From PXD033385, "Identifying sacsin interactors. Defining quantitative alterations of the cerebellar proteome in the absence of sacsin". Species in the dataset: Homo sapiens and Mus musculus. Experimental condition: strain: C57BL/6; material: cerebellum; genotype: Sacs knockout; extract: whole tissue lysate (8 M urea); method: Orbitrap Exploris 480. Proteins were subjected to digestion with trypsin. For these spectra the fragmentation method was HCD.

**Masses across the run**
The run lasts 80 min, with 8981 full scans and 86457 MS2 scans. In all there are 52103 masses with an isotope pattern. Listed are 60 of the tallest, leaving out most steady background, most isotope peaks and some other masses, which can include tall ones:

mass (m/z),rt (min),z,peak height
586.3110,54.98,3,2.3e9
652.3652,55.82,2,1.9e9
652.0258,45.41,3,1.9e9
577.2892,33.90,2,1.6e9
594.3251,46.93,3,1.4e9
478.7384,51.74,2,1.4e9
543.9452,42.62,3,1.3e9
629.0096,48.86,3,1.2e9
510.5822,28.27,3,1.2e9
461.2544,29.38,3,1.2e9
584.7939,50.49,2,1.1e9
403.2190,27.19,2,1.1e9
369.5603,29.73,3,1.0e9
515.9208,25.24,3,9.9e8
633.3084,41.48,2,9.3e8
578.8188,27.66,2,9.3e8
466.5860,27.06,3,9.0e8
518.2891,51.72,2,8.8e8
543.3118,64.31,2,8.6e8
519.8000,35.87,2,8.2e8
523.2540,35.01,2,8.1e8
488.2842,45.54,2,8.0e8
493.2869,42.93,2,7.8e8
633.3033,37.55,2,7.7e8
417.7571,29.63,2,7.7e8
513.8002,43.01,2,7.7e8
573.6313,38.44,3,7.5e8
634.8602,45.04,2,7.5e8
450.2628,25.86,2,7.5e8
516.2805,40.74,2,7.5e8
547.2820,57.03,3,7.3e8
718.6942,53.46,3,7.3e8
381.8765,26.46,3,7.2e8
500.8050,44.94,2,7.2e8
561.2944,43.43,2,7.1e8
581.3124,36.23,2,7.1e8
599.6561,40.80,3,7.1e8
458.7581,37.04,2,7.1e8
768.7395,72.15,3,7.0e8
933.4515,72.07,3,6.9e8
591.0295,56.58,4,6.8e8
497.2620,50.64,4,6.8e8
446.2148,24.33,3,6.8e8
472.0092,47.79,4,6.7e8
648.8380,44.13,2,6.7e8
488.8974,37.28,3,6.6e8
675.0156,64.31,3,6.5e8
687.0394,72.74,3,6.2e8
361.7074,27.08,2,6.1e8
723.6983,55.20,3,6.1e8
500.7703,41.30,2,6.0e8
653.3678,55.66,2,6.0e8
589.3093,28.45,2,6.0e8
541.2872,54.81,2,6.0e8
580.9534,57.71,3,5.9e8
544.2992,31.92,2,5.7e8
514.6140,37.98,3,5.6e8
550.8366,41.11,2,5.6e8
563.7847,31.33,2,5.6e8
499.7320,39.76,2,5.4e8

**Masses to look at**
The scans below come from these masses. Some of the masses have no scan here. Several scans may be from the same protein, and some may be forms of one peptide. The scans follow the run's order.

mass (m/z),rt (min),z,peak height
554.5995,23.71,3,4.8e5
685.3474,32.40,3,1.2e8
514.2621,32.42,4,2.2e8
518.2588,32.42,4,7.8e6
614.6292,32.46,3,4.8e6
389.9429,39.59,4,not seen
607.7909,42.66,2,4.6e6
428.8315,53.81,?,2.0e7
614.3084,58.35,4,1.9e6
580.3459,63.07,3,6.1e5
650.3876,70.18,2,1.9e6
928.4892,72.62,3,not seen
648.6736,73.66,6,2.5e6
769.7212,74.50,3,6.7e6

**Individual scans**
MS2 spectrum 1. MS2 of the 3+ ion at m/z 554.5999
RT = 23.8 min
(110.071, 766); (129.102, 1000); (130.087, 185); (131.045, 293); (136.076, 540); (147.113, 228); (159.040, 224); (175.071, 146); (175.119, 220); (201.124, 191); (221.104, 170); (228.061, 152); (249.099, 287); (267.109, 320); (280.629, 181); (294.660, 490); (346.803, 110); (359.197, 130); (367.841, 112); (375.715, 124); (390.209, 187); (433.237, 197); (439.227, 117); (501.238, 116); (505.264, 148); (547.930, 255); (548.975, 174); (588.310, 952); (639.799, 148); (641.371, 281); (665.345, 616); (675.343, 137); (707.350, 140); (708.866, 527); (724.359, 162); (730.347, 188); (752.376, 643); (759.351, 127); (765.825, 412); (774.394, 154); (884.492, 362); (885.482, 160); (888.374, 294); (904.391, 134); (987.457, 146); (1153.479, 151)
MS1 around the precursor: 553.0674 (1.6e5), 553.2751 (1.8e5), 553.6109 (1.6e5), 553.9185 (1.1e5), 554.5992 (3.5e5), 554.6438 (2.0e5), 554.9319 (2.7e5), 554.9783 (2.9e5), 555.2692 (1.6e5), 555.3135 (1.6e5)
Suggested sequence: [+43.0058]-DSSGQRVDVSPTSQR
Estimated probability: 0.85
Peak identities:
a1+	131.05
b1+	159.04
y1+	175.12
b2-H2O+	228.06
y5++	294.66
y3+	390.21
y5+	588.31
y12++	665.35
y6+	675.34
y13++	708.87
y14++	752.38
b8+	888.37
b9+	987.46

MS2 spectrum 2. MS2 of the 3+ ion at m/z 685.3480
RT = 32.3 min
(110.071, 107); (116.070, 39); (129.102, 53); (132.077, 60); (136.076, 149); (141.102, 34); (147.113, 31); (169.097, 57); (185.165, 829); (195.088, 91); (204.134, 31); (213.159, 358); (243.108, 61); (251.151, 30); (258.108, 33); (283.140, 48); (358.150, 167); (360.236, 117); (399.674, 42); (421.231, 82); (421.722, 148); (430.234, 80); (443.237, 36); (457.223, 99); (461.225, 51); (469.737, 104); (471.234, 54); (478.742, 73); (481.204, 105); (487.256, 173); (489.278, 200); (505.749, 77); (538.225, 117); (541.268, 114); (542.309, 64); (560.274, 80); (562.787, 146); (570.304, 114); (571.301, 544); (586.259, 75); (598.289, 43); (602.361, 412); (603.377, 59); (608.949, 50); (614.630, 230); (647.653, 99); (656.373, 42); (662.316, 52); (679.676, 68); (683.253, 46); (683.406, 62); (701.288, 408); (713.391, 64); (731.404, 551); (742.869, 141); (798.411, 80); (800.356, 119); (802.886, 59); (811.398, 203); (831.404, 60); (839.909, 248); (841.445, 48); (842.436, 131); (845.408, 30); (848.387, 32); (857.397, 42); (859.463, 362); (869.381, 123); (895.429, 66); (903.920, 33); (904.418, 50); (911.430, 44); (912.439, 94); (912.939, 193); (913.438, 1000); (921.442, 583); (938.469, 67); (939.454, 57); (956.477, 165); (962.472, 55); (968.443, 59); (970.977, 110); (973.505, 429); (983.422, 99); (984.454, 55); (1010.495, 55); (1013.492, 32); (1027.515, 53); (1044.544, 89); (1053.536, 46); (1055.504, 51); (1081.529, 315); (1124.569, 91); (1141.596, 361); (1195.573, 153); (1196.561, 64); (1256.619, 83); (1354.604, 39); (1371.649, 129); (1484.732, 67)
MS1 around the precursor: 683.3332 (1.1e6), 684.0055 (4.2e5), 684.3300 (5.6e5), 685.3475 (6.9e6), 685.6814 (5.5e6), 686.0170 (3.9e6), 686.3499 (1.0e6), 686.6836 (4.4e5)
Suggested sequence: IVYGHLDDPANQEIERGK
Estimated probability: 0.99
Peak identities:
H immonium	110.07
y1-H2O+	129.10
Y immonium	136.08
int(PA-CO)	141.10
y1+	147.11
int(PA)	169.10
a2+	185.17
int(GH)	195.09
y2+	204.13
b2+	213.16
int(NQ)	243.11
int(HL)	251.15
int(QE)	258.11
int(PAN)	283.14
int(YGH)	358.15
y3+	360.24
y7-H2O++	421.23
y7-NH3++	421.72
y7++	430.23
b8++	457.22
int(YGHL)	471.23
y8-NH3++	478.74
int(HLDD)	481.20
y8++	487.26
y4+	489.28
b9++	505.75
b10++	541.27
a5+	542.31
y15+++	560.27
y10-NH3++	562.79
b5+	570.30
y10++	571.30
b11++	598.29
y5+	602.36
y16+++	614.63
y17+++	647.65
b12++	662.32
parent-NH3+++	679.68
y6-H2O+	713.39
y6+	731.40
y13++	742.87
b7+	798.41
y14-NH3++	802.89
y14++	811.40
y15-NH3++	831.40
y15++	839.91
y7-H2O+	841.45
y7-NH3+	842.44
y7+	859.46
b8-H2O+	895.43
y16-H2O++	912.44
y16-H2O++ 13C	912.94
b8+	913.44
y16++	921.44
y8-NH3+	956.48
y17++	970.98
y8+	973.51
b9+	1010.50
y9-NH3+	1027.52
y9+	1044.54
a10+	1053.54
b10+	1081.53
y10-NH3+	1124.57
y10+	1141.60
b11+	1195.57
y11+	1256.62
y12+	1371.65
y13+	1484.73

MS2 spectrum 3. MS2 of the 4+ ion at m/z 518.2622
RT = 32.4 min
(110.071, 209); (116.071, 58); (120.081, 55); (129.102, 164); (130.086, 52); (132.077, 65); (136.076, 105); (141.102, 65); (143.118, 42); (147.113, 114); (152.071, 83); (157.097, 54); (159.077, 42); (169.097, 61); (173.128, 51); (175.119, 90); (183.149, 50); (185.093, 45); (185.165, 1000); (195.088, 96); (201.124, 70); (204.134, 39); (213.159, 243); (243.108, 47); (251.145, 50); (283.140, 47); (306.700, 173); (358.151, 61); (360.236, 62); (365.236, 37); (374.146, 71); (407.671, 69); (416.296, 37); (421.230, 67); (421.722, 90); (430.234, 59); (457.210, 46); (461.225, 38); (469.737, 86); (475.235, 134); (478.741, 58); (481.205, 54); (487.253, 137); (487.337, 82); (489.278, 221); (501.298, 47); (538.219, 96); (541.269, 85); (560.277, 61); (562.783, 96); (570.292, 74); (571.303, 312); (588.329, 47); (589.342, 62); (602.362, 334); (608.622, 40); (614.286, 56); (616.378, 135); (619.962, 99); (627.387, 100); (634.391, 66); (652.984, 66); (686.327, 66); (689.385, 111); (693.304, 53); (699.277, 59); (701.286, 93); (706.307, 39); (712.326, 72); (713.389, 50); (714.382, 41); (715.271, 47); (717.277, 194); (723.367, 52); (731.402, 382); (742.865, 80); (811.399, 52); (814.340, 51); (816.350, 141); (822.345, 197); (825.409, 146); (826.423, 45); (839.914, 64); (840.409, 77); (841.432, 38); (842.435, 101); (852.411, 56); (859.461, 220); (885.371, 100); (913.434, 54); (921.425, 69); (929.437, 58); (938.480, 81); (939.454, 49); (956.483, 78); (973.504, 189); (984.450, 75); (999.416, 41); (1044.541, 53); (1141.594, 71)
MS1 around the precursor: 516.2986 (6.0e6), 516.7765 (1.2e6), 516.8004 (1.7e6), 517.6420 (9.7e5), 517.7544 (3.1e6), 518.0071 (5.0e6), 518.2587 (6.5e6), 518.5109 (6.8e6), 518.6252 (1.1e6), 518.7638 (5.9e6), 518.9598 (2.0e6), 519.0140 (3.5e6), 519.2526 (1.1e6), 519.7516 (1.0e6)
Suggested sequence: unidentified

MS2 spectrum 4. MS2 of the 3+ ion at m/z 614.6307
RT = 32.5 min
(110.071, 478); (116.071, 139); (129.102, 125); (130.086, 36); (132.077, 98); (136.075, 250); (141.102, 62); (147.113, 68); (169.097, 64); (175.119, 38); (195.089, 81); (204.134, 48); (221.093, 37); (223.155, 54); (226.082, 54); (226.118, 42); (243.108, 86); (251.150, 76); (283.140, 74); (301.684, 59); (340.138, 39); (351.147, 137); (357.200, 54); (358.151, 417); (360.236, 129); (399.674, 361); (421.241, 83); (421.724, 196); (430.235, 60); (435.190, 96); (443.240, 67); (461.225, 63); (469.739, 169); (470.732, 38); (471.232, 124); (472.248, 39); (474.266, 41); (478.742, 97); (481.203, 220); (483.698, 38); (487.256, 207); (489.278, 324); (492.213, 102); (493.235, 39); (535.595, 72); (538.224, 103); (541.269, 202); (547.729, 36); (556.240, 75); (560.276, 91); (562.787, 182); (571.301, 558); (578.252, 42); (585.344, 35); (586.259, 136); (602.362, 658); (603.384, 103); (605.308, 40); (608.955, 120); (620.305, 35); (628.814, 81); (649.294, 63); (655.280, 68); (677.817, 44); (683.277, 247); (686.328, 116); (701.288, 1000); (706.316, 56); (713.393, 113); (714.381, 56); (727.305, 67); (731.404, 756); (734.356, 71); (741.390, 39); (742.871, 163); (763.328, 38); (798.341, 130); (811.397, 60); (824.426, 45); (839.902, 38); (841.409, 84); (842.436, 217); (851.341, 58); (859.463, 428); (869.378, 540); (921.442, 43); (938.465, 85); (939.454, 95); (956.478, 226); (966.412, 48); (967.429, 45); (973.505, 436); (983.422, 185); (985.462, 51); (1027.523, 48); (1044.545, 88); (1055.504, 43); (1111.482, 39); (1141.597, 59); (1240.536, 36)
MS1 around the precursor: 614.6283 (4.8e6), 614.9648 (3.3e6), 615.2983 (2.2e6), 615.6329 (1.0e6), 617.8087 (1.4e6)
Compared with scan 2, this peptide measures about 212.15 Da lighter. Shared peaks include scan 2's y8++, y9+, y10+, y10++, y13++, y14++, y15++ and y15+++. Moved by the same mass, divided by the ion's charge: that scan's b5+ to 358.15 (b3+ here), b7+ to 586.26 (b5+ here), b8+ to 701.29 (b6+ here), b8++ to 351.15 (b6++ here), b9+ to 798.34 (b7+ here).
Suggested sequence: YGHLDDPANQEIERGK
Estimated probability: 0.99
Peak identities:
H immonium	110.07
y1-H2O+	129.10
y1-NH3+	130.09
Y immonium	136.08
int(PA-CO)	141.10
y1+	147.11
int(PA)	169.10
int(GH)	195.09
y2+	204.13
b2+	221.09
int(HL-CO)	223.16
int(NQ)	243.11
int(HL)	251.15
int(PAN)	283.14
y5++	301.68
b3-H2O+	340.14
b6++	351.15
y6-H2O++	357.20
b3+	358.15
y3+	360.24
b7++	399.67
y7-NH3++	421.72
y7++	430.24
b8++	435.19
a4+	443.24
b4+	471.23
y4-NH3+	472.25
y8-NH3++	478.74
int(HLDD)	481.20
b9-NH3++	483.70
y8++	487.26
y4+	489.28
b9++	492.21
y14+++	541.27
b10-NH3++	547.73
b10++	556.24
y15+++	560.28
y10-NH3++	562.79
y10++	571.30
b5+	586.26
y5+	602.36
parent-NH3+++	608.96
y11-NH3++	620.31
y11++	628.81
y12-NH3++	677.82
b6-H2O+	683.28
y12++	686.33
b6+	701.29
y6-H2O+	713.39
y6-NH3+	714.38
y6+	731.40
y13-NH3++	734.36
y13++	742.87
b7+	798.34
y14++	811.40
y15++	839.90
y7-NH3+	842.44
y7+	859.46
b8+	869.38
parent++	921.44
y8-NH3+	956.48
y8+	973.51
b9+	983.42
y9-NH3+	1027.52
y9+	1044.55
b10+	1111.48
y10+	1141.60

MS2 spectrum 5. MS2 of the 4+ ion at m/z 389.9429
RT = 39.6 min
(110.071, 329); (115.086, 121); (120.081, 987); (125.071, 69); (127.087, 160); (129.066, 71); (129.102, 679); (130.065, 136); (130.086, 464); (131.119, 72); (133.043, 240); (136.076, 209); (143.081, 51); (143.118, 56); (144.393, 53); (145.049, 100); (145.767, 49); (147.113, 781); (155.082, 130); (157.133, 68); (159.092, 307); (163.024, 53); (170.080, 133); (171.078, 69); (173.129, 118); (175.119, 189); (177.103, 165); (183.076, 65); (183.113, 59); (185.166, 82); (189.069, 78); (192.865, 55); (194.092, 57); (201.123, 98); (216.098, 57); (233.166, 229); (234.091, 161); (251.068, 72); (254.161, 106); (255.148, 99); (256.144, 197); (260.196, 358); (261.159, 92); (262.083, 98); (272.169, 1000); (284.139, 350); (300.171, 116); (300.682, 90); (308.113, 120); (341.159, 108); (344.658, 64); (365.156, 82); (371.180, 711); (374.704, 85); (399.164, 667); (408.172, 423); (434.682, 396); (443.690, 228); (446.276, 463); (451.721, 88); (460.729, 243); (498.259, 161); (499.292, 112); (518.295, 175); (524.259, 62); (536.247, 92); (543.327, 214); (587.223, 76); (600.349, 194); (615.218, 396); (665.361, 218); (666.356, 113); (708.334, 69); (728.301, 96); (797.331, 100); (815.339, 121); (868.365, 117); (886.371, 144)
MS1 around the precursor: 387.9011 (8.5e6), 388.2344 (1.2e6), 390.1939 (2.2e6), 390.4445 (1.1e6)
Suggested sequence: C[+57.0215]TTDHISAAGPWLK
Estimated probability: 0.99
Peak identities:
H immonium	110.07
int(AA-CO)	115.09
int(GP-CO)	127.09
int(AG)	129.07
y1-H2O+	129.10
y1-NH3+	130.09
a1+	133.04
int(AA)	143.08
y1+	147.11
int(GP)	155.08
W immonium	159.09
int(IS-CO)	173.13
int(IS-H2O)	183.11
int(IS)	201.12
a2+	234.09
int(PW-CO)	256.14
y2+	260.20
b2+	262.08
y4++	272.17
int(PW)	284.14
int(WL)	300.17
y5++	300.68
b5++	308.11
int(GPW)	341.16
b7-H2O++	399.16
b7++	408.17
b8-H2O++	434.68
b8++	443.69
y3+	446.28
y4+	543.33
a5+	587.22
y5+	600.35
b5+	615.22
b6+	728.30
b7-H2O+	797.33
b7+	815.34
b8-H2O+	868.37
b8+	886.37

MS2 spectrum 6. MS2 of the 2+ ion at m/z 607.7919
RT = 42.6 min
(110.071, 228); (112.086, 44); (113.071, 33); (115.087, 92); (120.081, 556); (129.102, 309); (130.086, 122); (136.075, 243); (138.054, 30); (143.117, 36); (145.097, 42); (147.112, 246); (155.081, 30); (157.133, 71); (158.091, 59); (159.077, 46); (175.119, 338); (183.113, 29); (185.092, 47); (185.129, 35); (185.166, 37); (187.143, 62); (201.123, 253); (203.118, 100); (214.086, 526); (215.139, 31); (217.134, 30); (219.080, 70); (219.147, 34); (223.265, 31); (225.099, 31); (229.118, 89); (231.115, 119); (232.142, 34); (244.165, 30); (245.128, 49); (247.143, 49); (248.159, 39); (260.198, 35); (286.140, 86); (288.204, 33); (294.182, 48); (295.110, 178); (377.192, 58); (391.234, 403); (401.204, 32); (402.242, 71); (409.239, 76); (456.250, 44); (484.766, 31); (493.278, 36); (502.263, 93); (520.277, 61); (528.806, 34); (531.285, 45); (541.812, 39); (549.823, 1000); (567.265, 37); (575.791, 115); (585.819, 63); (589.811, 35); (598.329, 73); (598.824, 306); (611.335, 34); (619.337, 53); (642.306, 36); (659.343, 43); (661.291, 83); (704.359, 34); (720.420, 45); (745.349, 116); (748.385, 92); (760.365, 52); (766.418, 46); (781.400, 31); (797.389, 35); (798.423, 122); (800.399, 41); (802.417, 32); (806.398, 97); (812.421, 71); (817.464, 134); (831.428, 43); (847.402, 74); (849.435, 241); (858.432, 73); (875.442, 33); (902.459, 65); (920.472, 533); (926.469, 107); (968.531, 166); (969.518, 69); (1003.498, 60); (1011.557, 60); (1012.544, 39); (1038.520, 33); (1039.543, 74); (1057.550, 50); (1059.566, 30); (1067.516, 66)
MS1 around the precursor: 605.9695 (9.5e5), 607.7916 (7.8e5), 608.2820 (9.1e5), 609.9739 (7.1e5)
Suggested sequence: FM[+15.9949]ATEVEPFK
Estimated probability: 0.99
Peak identities:
F immonium	120.08
y1-H2O+	129.10
y1-NH3+	130.09
y1+	147.11
b2-CH4SO+	231.12
y2+	294.18
b2+	295.11
y3+	391.23
int(ATEV)	401.20
y4-H2O+	502.26
y4+	520.28
parent-CH4SO++	575.79
y5+	619.34
y6+	748.39
y7-H2O+	831.43
y7+	849.44
y8-H2O+	902.46
y8+	920.47
y9+	1067.52

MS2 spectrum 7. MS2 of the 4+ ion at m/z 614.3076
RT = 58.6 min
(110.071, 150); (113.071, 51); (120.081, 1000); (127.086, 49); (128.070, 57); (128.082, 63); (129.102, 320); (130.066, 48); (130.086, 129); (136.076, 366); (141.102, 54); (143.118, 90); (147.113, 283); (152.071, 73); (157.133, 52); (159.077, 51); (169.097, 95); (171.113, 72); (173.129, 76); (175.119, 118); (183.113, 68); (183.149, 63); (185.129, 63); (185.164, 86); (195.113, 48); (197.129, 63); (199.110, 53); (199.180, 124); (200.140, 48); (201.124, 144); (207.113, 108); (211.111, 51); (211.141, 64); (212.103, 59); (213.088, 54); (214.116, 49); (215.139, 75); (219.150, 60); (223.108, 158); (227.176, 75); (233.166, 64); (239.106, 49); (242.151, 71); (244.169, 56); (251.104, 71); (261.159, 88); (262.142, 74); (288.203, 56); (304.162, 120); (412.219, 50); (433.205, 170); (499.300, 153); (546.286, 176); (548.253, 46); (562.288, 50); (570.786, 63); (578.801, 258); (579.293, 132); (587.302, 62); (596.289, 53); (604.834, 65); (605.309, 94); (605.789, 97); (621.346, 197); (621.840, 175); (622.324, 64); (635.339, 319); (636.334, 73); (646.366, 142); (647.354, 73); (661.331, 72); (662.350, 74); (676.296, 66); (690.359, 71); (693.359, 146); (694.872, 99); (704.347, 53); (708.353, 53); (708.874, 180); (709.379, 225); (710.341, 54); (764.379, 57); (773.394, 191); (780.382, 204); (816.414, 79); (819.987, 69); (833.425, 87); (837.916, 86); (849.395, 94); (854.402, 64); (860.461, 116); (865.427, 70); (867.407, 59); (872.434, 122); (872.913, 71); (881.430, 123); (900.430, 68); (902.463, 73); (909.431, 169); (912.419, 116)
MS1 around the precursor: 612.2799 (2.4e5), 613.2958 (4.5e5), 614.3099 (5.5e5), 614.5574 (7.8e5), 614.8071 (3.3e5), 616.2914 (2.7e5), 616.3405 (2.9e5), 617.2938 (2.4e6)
Suggested sequence: RQLPFRGDEGIFEESFIEER
Estimated probability: 0.99
Peak identities:
F immonium	120.08
y1+	175.12
y2+	304.16
y3+	433.21
y4+	546.29
b10++	578.80
b11++	635.34
y5+	693.36
b12++	708.87
b12++ 13C	709.38
b13++	773.39
y6+	780.38
b14++	837.92
b15-H2O++	872.43
b15-NH3++	872.91
b15++	881.43
y7+	909.43

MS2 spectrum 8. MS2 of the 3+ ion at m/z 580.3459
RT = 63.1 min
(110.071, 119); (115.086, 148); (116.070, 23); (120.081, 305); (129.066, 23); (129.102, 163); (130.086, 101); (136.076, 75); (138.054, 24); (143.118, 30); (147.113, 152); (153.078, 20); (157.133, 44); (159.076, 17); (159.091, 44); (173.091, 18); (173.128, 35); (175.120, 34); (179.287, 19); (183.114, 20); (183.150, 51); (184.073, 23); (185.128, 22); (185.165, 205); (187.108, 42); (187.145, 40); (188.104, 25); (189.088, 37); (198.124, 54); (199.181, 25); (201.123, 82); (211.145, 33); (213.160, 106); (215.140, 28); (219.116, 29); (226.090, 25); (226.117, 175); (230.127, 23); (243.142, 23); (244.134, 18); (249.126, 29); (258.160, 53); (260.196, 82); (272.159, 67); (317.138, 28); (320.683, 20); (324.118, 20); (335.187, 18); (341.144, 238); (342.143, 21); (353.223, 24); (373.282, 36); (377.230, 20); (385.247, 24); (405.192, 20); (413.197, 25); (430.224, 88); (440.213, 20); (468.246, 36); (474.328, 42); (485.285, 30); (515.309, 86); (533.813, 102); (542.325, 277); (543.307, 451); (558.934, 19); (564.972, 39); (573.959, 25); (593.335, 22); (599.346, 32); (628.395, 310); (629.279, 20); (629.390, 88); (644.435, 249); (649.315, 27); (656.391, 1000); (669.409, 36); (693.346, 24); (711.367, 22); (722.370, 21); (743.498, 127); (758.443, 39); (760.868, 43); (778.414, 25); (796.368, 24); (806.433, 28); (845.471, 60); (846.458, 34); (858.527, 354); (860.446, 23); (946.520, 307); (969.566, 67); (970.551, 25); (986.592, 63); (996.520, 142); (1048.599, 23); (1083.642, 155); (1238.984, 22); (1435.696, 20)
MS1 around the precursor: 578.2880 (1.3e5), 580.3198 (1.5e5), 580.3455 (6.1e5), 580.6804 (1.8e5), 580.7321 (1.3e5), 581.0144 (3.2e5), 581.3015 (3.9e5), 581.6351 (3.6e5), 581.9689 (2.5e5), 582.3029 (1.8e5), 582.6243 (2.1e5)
Suggested sequence: C[+57.0215]RIIIPQDVGLTILK
Estimated probability: 0.99
Peak identities:
y1-H2O+	129.10
y1-NH3+	130.09
y1+	147.11
b2++	159.08
int(IP-CO)	183.15
y3++	187.15
int(PQ-CO)	198.12
int(IP)	211.15
int(LT)	215.14
int(PQ)	226.12
y2+	260.20
b4++	272.16
b2+	317.14
int(PQD)	341.14
y3+	373.28
b6++	377.23
int(GLTI)	385.25
b3-NH3+	413.20
b3+	430.22
int(PQDV)	440.21
y4+	474.33
y9-NH3++	485.29
a4+	515.31
y10-NH3++	533.81
y10++	542.33
b4+	543.31
a5+	628.40
y6+	644.44
b5+	656.39
y7+	743.50
y8+	858.53
y9-NH3+	969.57
y9+	986.59
b8+	996.52
y10+	1083.64

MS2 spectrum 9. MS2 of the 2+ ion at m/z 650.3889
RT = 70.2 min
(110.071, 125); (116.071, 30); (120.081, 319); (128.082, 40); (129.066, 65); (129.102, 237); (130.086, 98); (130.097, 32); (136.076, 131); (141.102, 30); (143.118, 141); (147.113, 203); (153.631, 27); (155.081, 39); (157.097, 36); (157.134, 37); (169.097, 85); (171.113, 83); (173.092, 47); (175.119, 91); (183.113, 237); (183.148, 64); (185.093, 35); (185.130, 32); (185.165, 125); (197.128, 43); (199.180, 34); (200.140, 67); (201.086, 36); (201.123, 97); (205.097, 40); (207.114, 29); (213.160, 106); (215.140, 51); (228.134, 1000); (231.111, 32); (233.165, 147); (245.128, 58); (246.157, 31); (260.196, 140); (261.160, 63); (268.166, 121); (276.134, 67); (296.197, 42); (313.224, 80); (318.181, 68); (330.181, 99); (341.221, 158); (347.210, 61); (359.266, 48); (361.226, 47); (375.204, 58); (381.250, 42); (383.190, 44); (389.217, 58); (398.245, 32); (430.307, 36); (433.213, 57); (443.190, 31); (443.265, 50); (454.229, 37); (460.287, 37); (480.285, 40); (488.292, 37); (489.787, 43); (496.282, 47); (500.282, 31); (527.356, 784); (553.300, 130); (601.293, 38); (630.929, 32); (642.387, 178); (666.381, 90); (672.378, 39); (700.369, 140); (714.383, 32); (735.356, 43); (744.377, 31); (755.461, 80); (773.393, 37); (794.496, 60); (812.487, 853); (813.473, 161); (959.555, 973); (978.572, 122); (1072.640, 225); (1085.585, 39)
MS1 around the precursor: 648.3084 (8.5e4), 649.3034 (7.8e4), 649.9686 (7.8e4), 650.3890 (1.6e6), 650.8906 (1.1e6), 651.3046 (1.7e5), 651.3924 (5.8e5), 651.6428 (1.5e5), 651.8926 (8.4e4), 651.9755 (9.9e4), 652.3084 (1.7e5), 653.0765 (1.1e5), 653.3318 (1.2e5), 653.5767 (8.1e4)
Suggested sequence: GAVLFGLDPAVIK
Estimated probability: 0.99
Peak identities:
F immonium	120.08
b2+	129.07
y1-H2O+	129.10
y1-NH3+	130.09
int(PA-CO)	141.10
int(AV-CO)	143.12
y1+	147.11
int(PA)	169.10
int(AV)	171.11
int(VL-CO)	185.17
a3+	200.14
int(FG)	205.10
int(VL)	213.16
b3+	228.13
int(LF-CO)	233.17
y2+	260.20
int(LF)	261.16
int(PAV)	268.17
a4+	313.22
int(LFG)	318.18
b4+	341.22
y3+	359.27
int(PAVI)	381.25
int(GLDP)	383.19
y4+	430.31
y9++	480.29
b5+	488.29
y5+	527.36
y6+	642.39
y7+	755.46
y8+	812.49
y9+	959.56
y10+	1072.64

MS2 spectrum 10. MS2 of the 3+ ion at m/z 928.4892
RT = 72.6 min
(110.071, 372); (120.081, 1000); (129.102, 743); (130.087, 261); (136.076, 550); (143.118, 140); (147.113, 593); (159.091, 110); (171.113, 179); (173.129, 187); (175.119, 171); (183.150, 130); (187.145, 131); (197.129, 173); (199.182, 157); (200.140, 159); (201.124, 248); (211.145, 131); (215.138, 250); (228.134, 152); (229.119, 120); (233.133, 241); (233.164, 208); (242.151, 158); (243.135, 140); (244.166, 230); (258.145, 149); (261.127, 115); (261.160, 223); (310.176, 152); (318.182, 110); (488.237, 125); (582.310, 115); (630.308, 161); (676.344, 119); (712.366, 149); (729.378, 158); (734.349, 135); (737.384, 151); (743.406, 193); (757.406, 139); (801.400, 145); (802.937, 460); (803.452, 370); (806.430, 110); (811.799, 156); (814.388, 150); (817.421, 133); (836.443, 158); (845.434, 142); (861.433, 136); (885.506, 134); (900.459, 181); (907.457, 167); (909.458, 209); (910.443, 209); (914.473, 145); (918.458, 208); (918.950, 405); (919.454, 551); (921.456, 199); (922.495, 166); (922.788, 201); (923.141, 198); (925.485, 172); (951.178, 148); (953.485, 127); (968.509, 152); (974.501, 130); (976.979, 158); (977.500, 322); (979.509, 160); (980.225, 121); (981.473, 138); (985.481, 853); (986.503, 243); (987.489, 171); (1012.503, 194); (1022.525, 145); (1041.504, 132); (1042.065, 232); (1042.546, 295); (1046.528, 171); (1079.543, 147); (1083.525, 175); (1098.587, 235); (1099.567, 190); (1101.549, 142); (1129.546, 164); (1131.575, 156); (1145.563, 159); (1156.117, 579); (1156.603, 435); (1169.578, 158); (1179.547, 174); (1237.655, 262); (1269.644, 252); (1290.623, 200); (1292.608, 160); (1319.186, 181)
Suggested sequence: RAAAPDRTNPLNITLPFSFIDYYK
Estimated probability: 0.90
Peak identities:
F immonium	120.08
y1-H2O+	129.10
y1-NH3+	130.09
Y immonium	136.08
y1+	147.11
y2+	310.18
b6+	582.31
b15++	802.94
y15-NH3++	907.46
parent-H2O+++	922.50
b9+	953.49
b18++	968.51
b19++	1042.07
b20++	1098.59
b21++	1156.12
b22++	1237.66
y22-H2O++	1269.64
b23++	1319.19

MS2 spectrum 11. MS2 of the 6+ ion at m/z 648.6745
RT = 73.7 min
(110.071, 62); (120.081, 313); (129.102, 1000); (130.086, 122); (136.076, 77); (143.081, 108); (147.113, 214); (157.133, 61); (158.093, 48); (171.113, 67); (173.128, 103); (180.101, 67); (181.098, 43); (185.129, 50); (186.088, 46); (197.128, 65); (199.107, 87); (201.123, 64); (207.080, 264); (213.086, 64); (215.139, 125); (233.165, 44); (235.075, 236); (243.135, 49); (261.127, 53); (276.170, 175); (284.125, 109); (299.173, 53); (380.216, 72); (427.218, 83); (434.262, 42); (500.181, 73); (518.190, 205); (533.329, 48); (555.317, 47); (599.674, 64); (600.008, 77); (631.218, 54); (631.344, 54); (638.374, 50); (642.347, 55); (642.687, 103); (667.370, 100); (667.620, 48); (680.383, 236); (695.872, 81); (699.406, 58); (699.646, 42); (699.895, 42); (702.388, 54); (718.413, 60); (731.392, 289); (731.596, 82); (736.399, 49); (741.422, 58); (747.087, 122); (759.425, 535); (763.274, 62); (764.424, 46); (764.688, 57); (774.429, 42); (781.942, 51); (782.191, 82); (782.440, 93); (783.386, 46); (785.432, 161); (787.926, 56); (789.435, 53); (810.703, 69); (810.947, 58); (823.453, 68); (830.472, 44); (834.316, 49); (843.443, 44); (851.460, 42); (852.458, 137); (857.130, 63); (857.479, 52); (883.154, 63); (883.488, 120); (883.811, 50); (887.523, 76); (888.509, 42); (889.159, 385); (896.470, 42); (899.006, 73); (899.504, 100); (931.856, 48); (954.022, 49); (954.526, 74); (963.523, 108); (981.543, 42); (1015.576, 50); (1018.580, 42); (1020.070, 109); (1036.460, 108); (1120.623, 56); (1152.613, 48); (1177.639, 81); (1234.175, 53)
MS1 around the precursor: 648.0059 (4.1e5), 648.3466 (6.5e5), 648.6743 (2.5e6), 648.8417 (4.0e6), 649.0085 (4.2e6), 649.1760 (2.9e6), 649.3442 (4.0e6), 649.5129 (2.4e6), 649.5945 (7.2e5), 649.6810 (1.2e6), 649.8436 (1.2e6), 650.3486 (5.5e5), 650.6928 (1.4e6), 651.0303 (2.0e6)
Suggested sequence: M[+15.9949]SPDAMNALFKPTIDSIIEHLRDLFQKPEVSTVK
Estimated probability: 0.99
Peak identities:
H immonium	110.07
F immonium	120.08
y1-H2O+	129.10
y1-NH3+	130.09
y1+	147.11
int(AL-CO)	157.13
int(NA-CO)	158.09
int(PT-CO)	171.11
int(SI-CO)	173.13
int(PT-H2O)	181.10
int(AL)	185.13
int(NA)	186.09
int(TI-H2O)	197.13
int(PT)	199.11
int(SI)	201.12
a2+	207.08
int(PD)	213.09
int(TI)	215.14
b2+	235.08
int(IE)	243.14
int(FK)	276.17
int(PDA)	284.13
int(NAL)	299.17
y7++	380.22
int(PTID)	427.22
y4+	434.26
b5-H2O+	500.18
b5+	518.19
y5+	533.33
y15+++	599.67
y15+++ 13C	600.01
b6-H2O+	631.22
y11++	638.37
y16+++	642.69
y17+++	680.38
y7-H2O+	741.42
y19+++	747.09
y7+	759.43
b7+	763.27
y20+++	785.43
y14++	830.47
b8+	834.32
y8+	887.52
y23+++	889.16
y15++	899.01
y15++ 13C	899.50
y24+++	931.86
y16-H2O++	954.53
y16++	963.52
y9+	1015.58
y26+++	1018.58
y17++	1020.07
y20++	1177.64
y21++	1234.18

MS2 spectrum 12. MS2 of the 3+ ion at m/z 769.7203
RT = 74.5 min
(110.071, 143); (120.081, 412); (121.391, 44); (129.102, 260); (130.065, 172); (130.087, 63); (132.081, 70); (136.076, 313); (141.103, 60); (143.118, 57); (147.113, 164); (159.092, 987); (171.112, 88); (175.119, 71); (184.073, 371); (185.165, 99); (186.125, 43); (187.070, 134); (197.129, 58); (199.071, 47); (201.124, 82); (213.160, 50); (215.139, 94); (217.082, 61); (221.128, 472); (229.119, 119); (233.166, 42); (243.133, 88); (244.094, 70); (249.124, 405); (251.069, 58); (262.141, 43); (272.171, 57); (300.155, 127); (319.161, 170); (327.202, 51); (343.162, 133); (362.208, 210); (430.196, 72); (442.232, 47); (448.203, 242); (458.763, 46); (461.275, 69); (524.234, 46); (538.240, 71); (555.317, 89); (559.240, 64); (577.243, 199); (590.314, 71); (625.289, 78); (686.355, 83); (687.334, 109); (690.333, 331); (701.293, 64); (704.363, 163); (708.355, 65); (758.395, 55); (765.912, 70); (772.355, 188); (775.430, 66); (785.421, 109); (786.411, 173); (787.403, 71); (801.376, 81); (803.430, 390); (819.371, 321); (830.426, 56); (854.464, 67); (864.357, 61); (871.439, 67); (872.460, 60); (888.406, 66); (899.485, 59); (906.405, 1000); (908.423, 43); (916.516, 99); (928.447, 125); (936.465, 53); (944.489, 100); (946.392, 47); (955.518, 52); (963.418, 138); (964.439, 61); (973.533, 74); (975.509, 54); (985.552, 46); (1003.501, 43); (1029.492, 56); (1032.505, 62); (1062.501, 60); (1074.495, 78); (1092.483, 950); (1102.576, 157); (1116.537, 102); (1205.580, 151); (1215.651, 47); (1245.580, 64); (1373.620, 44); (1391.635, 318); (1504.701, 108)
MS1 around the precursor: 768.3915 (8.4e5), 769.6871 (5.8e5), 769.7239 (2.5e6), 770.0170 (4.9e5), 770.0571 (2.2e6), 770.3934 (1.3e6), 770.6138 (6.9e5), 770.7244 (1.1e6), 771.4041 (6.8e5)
Suggested sequence: TFLVENVIGEIWSELEEGDK
Estimated probability: 0.99
Peak identities:
F immonium	120.08
y1-H2O+	129.10
y1-NH3+	130.09
int(IG-CO)	143.12
y1+	147.11
W immonium	159.09
int(IG)	171.11
int(LV-CO)	185.17
int(GE)	187.07
int(SE-H2O)	199.07
int(VE-CO)	201.12
int(LV)	213.16
int(EI-CO)	215.14
int(SE)	217.08
a2+	221.13
int(VE)	229.12
int(EI)	243.13
int(EN)	244.09
b2+	249.12
y2+	262.14
int(IGE)	300.16
y3+	319.16
int(NVI)	327.20
int(VEN)	343.16
b3+	362.21
y4-H2O+	430.20
int(VENV)	442.23
y4+	448.20
b4+	461.28
y9-NH3++	538.24
y5-H2O+	559.24
y5+	577.24
b5+	590.31
b6-H2O+	686.36
b6-NH3+	687.33
y6+	690.33
b6+	704.36
a7+	775.43
b7-H2O+	785.42
b7-NH3+	786.41
b7+	803.43
y7+	819.37
y8-H2O+	888.41
b8-NH3+	899.49
y8+	906.41
b8+	916.52
b9-H2O+	955.52
b9+	973.53
y9+	1092.48
b10+	1102.58
y10+	1205.58
b11+	1215.65
y12-H2O+	1373.62
y12+	1391.64
y13+	1504.70

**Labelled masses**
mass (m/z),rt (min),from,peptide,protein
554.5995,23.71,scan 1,[+43.0058]-DSSGQRVDVSPTSQR,Aco2
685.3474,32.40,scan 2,IVYGHLDDPANQEIERGK,Aco2
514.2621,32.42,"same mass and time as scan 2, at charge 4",IVYGHLDDPANQEIERGK,Aco2
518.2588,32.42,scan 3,no label,-
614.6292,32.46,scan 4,YGHLDDPANQEIERGK,Aco2
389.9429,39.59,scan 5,C[+57.0215]TTDHISAAGPWLK,Aco2
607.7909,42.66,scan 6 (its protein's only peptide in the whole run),FM[+15.9949]ATEVEPFK,Cnnm1 (rests on one peptide)
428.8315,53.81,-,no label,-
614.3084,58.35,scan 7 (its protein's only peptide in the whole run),RQLPFRGDEGIFEESFIEER,SNX12 (rests on one peptide)
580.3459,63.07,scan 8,C[+57.0215]RIIIPQDVGLTILK,Hspa12a
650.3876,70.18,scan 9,GAVLFGLDPAVIK,Hspa12a
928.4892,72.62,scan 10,RAAAPDRTNPLNITLPFSFIDYYK,Hspa12a
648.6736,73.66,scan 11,M[+15.9949]SPDAMNALFKPTIDSIIEHLRDLFQKPEVSTVK,Hspa12a
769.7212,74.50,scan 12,TFLVENVIGEIWSELEEGDK,Hspa12a

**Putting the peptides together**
- Scans 1, 2, 4 and 5: 4 peptides of Aconitate hydratase, mitochondrial (Aco2, Q99KI0). These scans cover residues 69-86, 550-564 and 592-605 of its 780 residues.
- Scans 8, 9, 10, 11 and 12: 5 peptides of Heat shock 70 kDa protein 12A (Hspa12a, Q8K0U4). These scans cover residues 291-310, 391-414, 443-476 and 502-529 of its 675 residues.